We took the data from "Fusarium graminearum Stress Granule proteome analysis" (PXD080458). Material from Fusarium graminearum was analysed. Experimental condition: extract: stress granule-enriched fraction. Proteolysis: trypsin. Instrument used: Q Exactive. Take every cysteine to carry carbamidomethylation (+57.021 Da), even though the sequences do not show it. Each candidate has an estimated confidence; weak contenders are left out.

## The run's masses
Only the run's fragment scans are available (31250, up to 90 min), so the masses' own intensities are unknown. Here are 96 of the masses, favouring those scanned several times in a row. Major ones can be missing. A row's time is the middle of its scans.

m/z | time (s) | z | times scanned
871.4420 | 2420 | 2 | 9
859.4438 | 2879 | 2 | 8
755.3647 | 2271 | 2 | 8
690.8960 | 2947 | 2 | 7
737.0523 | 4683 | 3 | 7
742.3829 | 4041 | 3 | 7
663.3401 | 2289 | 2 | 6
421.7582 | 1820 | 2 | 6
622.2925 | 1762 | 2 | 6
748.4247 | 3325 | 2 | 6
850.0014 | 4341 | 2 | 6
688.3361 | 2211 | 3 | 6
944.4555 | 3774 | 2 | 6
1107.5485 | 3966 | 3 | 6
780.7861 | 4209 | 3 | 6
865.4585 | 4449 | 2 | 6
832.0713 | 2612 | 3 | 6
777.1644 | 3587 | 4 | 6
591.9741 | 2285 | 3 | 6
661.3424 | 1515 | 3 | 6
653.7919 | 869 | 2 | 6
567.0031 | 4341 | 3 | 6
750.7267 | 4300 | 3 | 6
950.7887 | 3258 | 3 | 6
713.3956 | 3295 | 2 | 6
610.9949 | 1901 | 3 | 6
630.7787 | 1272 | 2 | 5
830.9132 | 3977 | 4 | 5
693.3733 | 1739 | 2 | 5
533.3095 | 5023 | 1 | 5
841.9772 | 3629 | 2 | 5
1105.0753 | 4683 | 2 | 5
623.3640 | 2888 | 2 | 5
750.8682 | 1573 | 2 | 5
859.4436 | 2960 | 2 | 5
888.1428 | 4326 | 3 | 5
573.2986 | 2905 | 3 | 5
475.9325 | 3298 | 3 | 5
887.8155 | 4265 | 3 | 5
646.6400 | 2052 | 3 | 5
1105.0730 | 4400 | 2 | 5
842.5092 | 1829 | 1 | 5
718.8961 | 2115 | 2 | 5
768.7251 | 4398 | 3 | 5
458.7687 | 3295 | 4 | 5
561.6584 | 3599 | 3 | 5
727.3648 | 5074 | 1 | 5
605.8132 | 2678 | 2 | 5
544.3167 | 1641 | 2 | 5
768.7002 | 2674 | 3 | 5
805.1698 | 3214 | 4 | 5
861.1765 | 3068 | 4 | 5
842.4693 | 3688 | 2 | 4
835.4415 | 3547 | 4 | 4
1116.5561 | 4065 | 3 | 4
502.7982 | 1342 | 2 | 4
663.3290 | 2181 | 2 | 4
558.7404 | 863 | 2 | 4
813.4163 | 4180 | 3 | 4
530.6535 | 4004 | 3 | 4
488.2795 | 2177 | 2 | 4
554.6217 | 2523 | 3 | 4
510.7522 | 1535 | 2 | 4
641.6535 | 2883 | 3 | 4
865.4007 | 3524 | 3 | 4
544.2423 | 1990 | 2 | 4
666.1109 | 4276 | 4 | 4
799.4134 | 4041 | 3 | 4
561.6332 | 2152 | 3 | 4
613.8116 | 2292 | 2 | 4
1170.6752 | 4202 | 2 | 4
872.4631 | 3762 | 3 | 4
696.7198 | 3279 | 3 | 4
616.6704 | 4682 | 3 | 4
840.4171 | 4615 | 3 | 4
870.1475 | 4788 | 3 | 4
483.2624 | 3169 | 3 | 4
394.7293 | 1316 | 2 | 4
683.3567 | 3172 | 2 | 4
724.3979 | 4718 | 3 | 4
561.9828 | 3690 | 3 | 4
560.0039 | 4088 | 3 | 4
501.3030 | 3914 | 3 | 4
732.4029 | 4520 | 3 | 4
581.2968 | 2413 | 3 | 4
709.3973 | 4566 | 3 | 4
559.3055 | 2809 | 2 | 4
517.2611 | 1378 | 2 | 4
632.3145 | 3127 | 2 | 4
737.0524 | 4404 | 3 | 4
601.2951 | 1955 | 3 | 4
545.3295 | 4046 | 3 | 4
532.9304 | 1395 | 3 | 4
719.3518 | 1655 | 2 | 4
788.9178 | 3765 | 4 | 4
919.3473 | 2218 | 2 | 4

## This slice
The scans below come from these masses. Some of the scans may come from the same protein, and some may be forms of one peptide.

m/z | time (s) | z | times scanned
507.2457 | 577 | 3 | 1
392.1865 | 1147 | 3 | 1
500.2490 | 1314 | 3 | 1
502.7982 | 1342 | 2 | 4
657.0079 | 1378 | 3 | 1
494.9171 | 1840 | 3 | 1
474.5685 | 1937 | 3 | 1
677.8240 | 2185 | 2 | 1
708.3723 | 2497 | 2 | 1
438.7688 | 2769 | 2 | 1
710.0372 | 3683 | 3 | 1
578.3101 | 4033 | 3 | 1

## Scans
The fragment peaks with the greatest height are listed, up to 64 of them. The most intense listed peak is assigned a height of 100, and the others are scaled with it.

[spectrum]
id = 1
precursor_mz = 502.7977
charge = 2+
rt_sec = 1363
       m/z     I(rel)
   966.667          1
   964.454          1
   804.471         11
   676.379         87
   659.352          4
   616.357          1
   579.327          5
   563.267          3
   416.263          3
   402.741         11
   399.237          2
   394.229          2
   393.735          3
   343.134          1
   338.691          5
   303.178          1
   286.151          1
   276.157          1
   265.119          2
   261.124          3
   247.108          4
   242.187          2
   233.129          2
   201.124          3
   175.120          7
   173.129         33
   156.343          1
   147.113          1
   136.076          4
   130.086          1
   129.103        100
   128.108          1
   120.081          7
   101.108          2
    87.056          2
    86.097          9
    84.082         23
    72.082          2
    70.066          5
Suggested sequence: SIKPYLQR (prob. 99%)
Source protein: Succinate dehydrogenase [ubiquinone] iron-sulfur subunit, mitochondrial (SdhB, T1QD46, Gibberella zeae)
Labelled peaks:
- imm. P, 70.07
- imm. K-NH3, 84.08
- imm. L/I, 86.10
- imm. K, 101.11
- imm. Y, 136.08
- a2, 173.13
- y1, 175.12
- b2, 201.12
- internal PY-CO, 233.13
- internal IK, 242.19
- internal PY, 261.12
- y2-NH3, 286.15
- y2, 303.18
- y5++, 338.69
- y6-NH3++, 394.23
- y3-NH3, 399.24
- y6++, 402.74
- y3, 416.26
- y4, 579.33
- y5-NH3, 659.35
- y5, 676.38
- y6, 804.47

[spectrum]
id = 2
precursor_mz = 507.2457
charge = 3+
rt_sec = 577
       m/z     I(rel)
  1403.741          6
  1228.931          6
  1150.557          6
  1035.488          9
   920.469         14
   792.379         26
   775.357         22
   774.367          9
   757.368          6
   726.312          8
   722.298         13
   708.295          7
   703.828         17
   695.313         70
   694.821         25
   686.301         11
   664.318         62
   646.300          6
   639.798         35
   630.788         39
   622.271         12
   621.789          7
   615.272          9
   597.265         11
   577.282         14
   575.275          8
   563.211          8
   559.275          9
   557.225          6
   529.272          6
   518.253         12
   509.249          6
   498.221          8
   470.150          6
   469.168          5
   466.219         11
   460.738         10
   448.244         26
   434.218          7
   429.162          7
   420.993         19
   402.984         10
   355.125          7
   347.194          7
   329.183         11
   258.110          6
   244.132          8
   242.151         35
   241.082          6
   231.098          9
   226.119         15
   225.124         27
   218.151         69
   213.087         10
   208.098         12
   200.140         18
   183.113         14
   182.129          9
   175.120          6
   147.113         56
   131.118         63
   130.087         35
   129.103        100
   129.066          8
Suggested sequence: LQENDKQSETEAK (prob. 99%)
Source protein: SAP domain-containing protein (FUG_LOCUS331727, A0A2H3HMC4, Gibberella zeae)
Labelled peaks:
- y1-H2O, 129.10
- y1-NH3, 130.09
- y1, 147.11
- y2-H2O, 200.14
- internal ET-H2O, 213.09
- y2, 218.15
- b2-NH3, 225.12
- internal ET, 231.10
- b2, 242.15
- internal DK, 244.13
- internal QE, 258.11
- y3-H2O, 329.18
- y3, 347.19
- y4, 448.24
- y8++, 460.74
- y9-H2O++, 509.25
- y9++, 518.25
- y5-H2O, 559.28
- y10++, 575.28
- y5, 577.28
- y11-H2O++, 630.79
- y11++, 639.80
- y6-H2O, 646.30
- y6, 664.32
- y12-H2O++, 694.82
- y12-NH3++, 695.31
- y12++, 703.83
- y7-H2O, 774.37
- y7-NH3, 775.36
- y7, 792.38
- y8, 920.47
- y9, 1035.49

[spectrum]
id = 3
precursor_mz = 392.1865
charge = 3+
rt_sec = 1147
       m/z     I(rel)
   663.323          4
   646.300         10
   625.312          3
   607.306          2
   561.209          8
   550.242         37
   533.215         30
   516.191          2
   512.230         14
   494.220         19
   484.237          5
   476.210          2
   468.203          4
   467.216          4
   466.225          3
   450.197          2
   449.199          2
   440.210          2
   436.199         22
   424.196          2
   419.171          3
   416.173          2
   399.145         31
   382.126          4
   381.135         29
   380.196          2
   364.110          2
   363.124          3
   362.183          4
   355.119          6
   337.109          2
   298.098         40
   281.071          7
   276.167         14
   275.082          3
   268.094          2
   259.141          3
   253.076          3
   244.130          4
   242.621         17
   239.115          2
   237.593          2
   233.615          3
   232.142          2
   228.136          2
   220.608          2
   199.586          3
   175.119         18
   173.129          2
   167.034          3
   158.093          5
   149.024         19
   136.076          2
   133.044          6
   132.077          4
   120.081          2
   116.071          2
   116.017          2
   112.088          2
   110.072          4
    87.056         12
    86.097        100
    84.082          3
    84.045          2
Suggested sequence: CHTILNCTR (prob. 99%)
Source protein: Succinate dehydrogenase [ubiquinone] iron-sulfur subunit, mitochondrial (SdhB, T1QD46, Gibberella zeae)
Labelled peaks:
- imm. L/I, 86.10
- imm. N, 87.06
- imm. H, 110.07
- imm. R-NH3, 112.09
- a1, 133.04
- y1-NH3, 158.09
- y1, 175.12
- internal LN, 228.14
- internal HT, 239.12
- y2-NH3, 259.14
- internal NC, 275.08
- y2, 276.17
- b2, 298.10
- y6-NH3++, 380.20
- b3-H2O, 381.14
- b3, 399.15
- y3-NH3, 419.17
- y3, 436.20
- b7++, 450.20
- a4, 484.24
- b4-H2O, 494.22
- b4, 512.23
- y4-NH3, 533.22
- y4, 550.24
- b5-H2O, 607.31
- b5, 625.31
- y5-NH3, 646.30
- y5, 663.32

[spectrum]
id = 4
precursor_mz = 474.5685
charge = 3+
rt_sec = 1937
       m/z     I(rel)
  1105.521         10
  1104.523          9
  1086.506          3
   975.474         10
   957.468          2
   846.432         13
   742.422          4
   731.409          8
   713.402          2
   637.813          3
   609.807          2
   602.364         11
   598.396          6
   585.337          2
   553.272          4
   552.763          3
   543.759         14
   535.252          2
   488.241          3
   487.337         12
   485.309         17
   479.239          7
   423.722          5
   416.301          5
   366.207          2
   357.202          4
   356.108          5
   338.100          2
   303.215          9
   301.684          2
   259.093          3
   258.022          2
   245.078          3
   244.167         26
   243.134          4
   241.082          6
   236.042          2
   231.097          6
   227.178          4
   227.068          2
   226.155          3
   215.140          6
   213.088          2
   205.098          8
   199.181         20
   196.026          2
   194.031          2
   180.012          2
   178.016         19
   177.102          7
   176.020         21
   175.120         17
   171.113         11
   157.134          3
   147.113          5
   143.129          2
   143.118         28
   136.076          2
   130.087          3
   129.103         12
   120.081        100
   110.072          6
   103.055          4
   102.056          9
Suggested sequence: FGIEEDEDAIKR (prob. 99%)
Source protein: SAP domain-containing protein (FUG_LOCUS331727, A0A2H3HMC4, Gibberella zeae)
Labelled peaks:
- imm. E, 102.06
- imm. F, 120.08
- internal GI-CO, 143.12
- internal GI, 171.11
- y1, 175.12
- a2, 177.10
- b2, 205.10
- internal IE-CO, 215.14
- internal ED-H2O, 227.07
- internal EE-CO, 231.10
- internal EE-H2O, 241.08
- internal IE, 243.13
- internal ED, 245.08
- internal EE, 259.09
- y5++, 301.68
- y2, 303.22
- y6-H2O++, 357.20
- y6++, 366.21
- y3, 416.30
- y7++, 423.72
- y8-H2O++, 479.24
- y4, 487.34
- y8++, 488.24
- y9-H2O++, 543.76
- y9++, 552.76
- y5-NH3, 585.34
- y5, 602.36
- y11++, 637.81
- y6-H2O, 713.40
- y6, 731.41
- y7, 846.43
- y8-H2O, 957.47
- y8, 975.47
- y9-H2O, 1086.51
- y9, 1104.52
- y9 iso1, 1105.52

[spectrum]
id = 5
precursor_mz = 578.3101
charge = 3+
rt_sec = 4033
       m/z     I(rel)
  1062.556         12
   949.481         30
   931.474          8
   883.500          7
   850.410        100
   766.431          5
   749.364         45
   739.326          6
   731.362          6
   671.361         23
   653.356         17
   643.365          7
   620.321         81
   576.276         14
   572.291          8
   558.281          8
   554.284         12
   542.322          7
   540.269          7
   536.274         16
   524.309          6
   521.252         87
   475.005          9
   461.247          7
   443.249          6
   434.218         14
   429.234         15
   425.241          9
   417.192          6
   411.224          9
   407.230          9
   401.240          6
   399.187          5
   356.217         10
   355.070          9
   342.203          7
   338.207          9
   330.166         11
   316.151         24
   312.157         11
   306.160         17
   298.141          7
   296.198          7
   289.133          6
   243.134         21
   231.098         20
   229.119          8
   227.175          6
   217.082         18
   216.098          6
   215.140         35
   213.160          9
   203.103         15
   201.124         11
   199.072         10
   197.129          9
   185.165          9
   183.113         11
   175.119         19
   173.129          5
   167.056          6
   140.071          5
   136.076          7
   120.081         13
Suggested sequence: ELLSEVLVTEVSQMR (prob. 99%)
Source protein: Uncharacterized protein (FUG_LOCUS114752, A0A4E9D6D4, Gibberella zeae)
Labelled peaks:
- internal LS-CO, 173.13
- y1, 175.12
- internal LS-H2O, 183.11
- internal VL-CO, 185.17
- internal SE-H2O, 199.07
- internal LS, 201.12
- internal TE-CO, 203.10
- internal VL, 213.16
- a2, 215.14
- internal SQ, 216.10
- internal SE, 217.08
- internal LL, 227.18
- internal EV, 229.12
- internal TE, 231.10
- b2, 243.13
- y2-NH3, 289.13
- internal SEV-H2O, 298.14
- y2, 306.16
- internal LSE-H2O, 312.16
- internal SEV, 316.15
- internal LSE, 330.17
- b3-H2O, 338.21
- internal EVL, 342.20
- b3, 356.22
- y3-NH3, 417.19
- b4-H2O, 425.24
- internal LSEV, 429.23
- y3, 434.22
- b4, 443.25
- y4, 521.25
- b5-H2O, 554.28
- b5, 572.29
- y5, 620.32
- a6, 643.37
- b6-H2O, 653.36
- b6, 671.36
- y6-H2O, 731.36
- y6, 749.36
- b7-H2O, 766.43
- y7, 850.41
- b8, 883.50
- y8-H2O, 931.47
- y8, 949.48
- y9, 1062.56

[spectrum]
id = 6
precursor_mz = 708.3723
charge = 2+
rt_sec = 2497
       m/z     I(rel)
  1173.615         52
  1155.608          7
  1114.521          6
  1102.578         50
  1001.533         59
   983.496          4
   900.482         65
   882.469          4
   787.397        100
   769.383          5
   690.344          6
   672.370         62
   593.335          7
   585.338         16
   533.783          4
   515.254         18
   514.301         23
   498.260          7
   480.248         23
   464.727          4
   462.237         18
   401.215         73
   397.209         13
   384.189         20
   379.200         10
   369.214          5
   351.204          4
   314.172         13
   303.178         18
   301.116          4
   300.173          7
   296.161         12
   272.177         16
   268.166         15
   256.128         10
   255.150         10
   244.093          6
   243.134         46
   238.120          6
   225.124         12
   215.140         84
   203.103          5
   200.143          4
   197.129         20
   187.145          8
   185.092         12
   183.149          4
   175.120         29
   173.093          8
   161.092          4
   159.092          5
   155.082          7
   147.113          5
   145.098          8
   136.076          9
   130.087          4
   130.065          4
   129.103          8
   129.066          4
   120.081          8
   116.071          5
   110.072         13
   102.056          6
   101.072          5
Suggested sequence: ELATTLDSALPER (prob. 99%)
Source protein: SAP domain-containing protein (FUG_LOCUS331727, A0A2H3HMC4, Gibberella zeae)
Labelled peaks:
- a1, 102.06
- internal AT-CO, 145.10
- internal AT-H2O, 155.08
- internal AT, 173.09
- y1, 175.12
- internal TT-H2O, 185.09
- internal TT, 203.10
- a2, 215.14
- b2-H2O, 225.12
- b2, 243.13
- b3-H2O, 296.16
- b3, 314.17
- internal SALP, 369.21
- y3-NH3, 384.19
- b4-H2O, 397.21
- y3, 401.22
- b5-H2O, 498.26
- y4, 514.30
- y5, 585.34
- y6, 672.37
- y7-H2O, 769.38
- y7, 787.40
- y8-H2O, 882.47
- y8, 900.48
- y9, 1001.53
- y10, 1102.58
- y11-H2O, 1155.61
- y11, 1173.62

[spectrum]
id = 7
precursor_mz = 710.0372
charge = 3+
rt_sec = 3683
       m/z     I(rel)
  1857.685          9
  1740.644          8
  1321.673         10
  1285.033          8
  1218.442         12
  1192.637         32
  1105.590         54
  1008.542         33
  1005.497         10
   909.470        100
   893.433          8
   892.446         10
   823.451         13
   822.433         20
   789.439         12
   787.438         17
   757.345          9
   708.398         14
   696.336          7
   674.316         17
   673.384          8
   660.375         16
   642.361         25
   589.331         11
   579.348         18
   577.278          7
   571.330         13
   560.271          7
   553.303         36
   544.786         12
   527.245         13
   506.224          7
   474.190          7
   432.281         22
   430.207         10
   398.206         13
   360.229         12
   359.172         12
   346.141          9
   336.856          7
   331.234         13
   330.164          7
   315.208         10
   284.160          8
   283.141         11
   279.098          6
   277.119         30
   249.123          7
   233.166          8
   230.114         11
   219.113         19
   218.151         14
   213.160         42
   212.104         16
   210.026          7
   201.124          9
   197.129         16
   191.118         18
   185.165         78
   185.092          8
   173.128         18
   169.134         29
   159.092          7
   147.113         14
Suggested sequence: no reliable match

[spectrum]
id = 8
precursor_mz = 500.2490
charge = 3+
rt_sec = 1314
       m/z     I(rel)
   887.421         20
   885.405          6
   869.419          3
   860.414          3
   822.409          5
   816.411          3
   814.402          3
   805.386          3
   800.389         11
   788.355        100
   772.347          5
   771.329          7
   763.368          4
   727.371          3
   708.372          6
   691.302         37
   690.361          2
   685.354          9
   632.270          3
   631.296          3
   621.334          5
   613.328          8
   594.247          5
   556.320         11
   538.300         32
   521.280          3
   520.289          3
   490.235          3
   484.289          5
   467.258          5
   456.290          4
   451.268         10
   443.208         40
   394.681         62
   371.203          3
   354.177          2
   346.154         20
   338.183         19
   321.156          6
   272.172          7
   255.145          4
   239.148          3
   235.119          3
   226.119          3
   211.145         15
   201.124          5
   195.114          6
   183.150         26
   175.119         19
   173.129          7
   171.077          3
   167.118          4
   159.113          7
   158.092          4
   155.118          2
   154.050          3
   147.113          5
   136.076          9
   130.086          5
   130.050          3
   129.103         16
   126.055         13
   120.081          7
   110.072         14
Suggested sequence: KQNLENSM(ox)SLYR (prob. 99%)
Source protein: Succinate dehydrogenase [ubiquinone] iron-sulfur subunit, mitochondrial (SdhB, T1QD46, Gibberella zeae)
Labelled peaks:
- b2-H2O++, 120.08
- imm. Y, 136.08
- y1-NH3, 158.09
- y1, 175.12
- b2-H2O, 239.15
- y2-NH3, 321.16
- y2, 338.18
- b3-NH3, 354.18
- b3, 371.20
- y3, 451.27
- b4-NH3, 467.26
- b4, 484.29
- y4-H2O, 520.29
- y4, 538.30
- b5, 613.33
- y5-CH4SO, 621.33
- y6-CH4SO, 708.37
- b6, 727.37
- b7, 814.40
- y7-CH4SO, 822.41
Looks chimeric with: IPPPQCMR [z=2] - b2 211.15, y4 594.25, y5 691.30, y6 788.36, y7 885.41

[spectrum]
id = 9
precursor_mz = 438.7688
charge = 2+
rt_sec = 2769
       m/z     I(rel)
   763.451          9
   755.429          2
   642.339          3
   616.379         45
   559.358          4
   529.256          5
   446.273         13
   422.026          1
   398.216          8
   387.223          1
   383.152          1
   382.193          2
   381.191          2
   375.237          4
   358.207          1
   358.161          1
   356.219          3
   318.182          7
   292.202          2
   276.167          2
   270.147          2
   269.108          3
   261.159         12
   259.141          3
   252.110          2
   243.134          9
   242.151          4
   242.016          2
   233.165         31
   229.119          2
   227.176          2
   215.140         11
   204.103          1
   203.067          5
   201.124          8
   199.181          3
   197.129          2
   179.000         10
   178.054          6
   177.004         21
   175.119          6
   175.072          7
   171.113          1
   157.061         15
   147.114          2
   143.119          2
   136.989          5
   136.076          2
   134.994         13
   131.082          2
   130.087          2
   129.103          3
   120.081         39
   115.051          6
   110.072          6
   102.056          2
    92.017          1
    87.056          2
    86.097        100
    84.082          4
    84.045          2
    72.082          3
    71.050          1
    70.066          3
Suggested sequence: LFGLAVTR (prob. 99%)
Source protein: Brix domain-containing protein (MDCFG202_LOCUS389486, A0A9N8RI14, Gibberella zeae)
Labelled peaks:
- imm. V, 72.08
- imm. L/I, 86.10
- imm. F, 120.08
- internal GL-CO, 143.12
- internal GL, 171.11
- y1, 175.12
- internal VT, 201.12
- a2, 233.17
- internal GLA, 242.15
- y2-NH3, 259.14
- b2, 261.16
- y2, 276.17
- b3, 318.18
- y3-NH3, 358.21
- y3, 375.24
- y4, 446.27
- y5, 559.36
- y6, 616.38
- y7, 763.45
Looks chimeric with: SDLELLLMHNK [z=3] - y1 147.11, b2 203.07, y3 398.22, y4 529.26, y5 642.34, y6 755.43

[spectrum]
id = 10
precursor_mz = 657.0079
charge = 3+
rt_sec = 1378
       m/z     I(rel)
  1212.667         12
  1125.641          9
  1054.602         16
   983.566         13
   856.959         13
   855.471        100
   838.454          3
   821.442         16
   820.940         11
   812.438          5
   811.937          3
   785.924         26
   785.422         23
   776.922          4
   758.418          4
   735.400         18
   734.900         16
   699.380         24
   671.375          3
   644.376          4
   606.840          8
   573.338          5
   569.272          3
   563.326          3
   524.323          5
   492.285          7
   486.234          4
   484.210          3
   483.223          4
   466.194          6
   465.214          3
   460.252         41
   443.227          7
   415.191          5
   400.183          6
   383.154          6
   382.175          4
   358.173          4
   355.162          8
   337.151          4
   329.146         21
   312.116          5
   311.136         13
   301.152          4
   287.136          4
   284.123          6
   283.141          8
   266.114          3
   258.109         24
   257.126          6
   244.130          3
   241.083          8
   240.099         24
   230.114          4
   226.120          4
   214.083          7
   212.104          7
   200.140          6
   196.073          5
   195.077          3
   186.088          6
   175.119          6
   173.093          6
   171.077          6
Suggested sequence: no confident match

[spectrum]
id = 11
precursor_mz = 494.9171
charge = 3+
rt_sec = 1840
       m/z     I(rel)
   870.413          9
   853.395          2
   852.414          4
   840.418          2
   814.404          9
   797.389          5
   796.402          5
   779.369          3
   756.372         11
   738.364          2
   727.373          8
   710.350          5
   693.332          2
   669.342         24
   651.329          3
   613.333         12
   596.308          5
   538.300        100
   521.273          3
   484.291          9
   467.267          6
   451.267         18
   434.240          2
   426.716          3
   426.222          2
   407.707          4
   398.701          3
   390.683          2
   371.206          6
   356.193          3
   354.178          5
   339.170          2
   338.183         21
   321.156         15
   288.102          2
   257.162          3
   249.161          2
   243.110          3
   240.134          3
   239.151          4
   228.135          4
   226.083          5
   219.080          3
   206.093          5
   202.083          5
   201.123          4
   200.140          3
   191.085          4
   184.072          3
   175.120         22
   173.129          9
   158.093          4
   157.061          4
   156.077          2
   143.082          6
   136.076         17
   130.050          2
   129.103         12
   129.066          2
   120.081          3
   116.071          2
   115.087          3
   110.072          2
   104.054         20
Against scan 8, this peptide measures about 16.00 Da lighter. Shared peaks include that scan's b4, b5, b6, b7, y1, y2, y3 and y4.
Suggested sequence: KQNLENSMSLYR (prob. 99%)
Source protein: Succinate dehydrogenase [ubiquinone] iron-sulfur subunit, mitochondrial (SdhB, T1QD46, Gibberella zeae)
Labelled peaks:
- imm. M, 104.05
- b2-H2O++, 120.08
- imm. Y, 136.08
- y1-NH3, 158.09
- internal SL-CO, 173.13
- y1, 175.12
- internal NS-H2O, 184.07
- internal SM-CO, 191.09
- internal NL-CO, 200.14
- internal SL, 201.12
- internal NS, 202.08
- internal SM, 219.08
- internal NL, 228.14
- b2-H2O, 239.15
- b2-NH3, 240.13
- internal QN, 243.11
- b2, 257.16
- y2-NH3, 321.16
- y2, 338.18
- b3-NH3, 354.18
- internal QNL, 356.19
- b3, 371.21
- b7-H2O++, 398.70
- b7++, 407.71
- y3-NH3, 434.24
- y3, 451.27
- b4-NH3, 467.27
- b4, 484.29
- y4-NH3, 521.27
- y4, 538.30
- b5-NH3, 596.31
- b5, 613.33
- y5-H2O, 651.33
- y5, 669.34
- b6-NH3, 710.35
- b6, 727.37
- y6-H2O, 738.36
- y6, 756.37
- b7-H2O, 796.40
- b7-NH3, 797.39
- b7, 814.40
- y7-H2O, 852.41
- y7-NH3, 853.40
- y7, 870.41

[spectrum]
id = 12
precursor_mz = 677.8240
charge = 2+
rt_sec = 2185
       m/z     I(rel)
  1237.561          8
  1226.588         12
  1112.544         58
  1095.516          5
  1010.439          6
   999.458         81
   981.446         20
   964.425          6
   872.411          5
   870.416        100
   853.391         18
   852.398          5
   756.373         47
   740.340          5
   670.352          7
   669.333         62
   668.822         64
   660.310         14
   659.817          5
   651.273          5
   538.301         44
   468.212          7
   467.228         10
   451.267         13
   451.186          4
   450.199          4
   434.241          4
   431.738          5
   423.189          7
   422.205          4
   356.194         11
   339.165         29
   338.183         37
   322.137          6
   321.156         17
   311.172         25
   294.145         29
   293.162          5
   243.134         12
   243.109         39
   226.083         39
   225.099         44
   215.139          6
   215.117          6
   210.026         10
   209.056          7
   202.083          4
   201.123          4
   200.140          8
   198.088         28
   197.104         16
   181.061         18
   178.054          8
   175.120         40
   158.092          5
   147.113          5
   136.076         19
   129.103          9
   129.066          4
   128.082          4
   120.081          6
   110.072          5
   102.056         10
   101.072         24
Against scan 11, the neutral mass is about 128.10 Da lighter. Shared peaks include that scan's y1, y2, y3, y4, y6 and y7. Moved by the same mass: scan 11's b3 to 243.11 (b2 here), b4 to 356.19 (b3 here).
Suggested sequence: QNLENSMSLYR (prob. 99%)
Source protein: Succinate dehydrogenase [ubiquinone] iron-sulfur subunit, mitochondrial (SdhB, T1QD46, Gibberella zeae)
Labelled peaks:
- a1, 101.07
- imm. E, 102.06
- imm. Y, 136.08
- y1-NH3, 158.09
- y1, 175.12
- internal SL, 201.12
- internal NS, 202.08
- a2, 215.12
- internal LE-CO, 215.14
- b2-H2O, 225.10
- b2-NH3, 226.08
- b2, 243.11
- internal LE, 243.13
- y2-NH3, 321.16
- y2, 338.18
- b3-NH3, 339.17
- b3, 356.19
- y3-NH3, 434.24
- y3, 451.27
- b4-H2O, 467.23
- b4-NH3, 468.21
- y4, 538.30
- parent-H2O++, 668.82
- y6, 756.37
- y7-H2O, 852.40
- y7-NH3, 853.39
- y7, 870.42
- y8-H2O, 981.45
- y8, 999.46
- y9-NH3, 1095.52
- y9, 1112.54
- y10, 1226.59

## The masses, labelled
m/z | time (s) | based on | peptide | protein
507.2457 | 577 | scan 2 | LQENDKQSETEAK | SAP domain-containing protein (A0A2H3HMC4)
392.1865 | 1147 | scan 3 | CHTILNCTR | SdhB
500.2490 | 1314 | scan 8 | KQNLENSM(ox)SLYR | SdhB
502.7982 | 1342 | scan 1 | SIKPYLQR | SdhB
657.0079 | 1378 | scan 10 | unassigned | -
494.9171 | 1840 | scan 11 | KQNLENSMSLYR | SdhB
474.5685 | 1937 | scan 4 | FGIEEDEDAIKR | SAP domain-containing protein (A0A2H3HMC4)
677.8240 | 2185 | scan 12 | QNLENSMSLYR | SdhB
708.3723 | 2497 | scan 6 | ELATTLDSALPER | SAP domain-containing protein (A0A2H3HMC4)
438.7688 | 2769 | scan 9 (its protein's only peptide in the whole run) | LFGLAVTR | Brix domain-containing protein (A0A9N8RI14) (rests on one peptide)
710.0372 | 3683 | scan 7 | unassigned | -
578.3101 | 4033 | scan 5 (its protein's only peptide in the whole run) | ELLSEVLVTEVSQMR | Uncharacterized protein (A0A4E9D6D4) (rests on one peptide)

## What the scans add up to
- Scans 1, 3, 8, 11 and 12: 4 peptides of Succinate dehydrogenase [ubiquinone] iron-sulfur subunit, mitochondrial (SdhB, T1QD46, Gibberella zeae). These scans cover residues 157-164 and 235-255 of its 278 residues.
- Scans 2, 4 and 6: 3 peptides of SAP domain-containing protein (FUG_LOCUS331727, A0A2H3HMC4, Gibberella zeae). These scans cover residues 34-46, 139-150 and 163-175 of its 259 residues.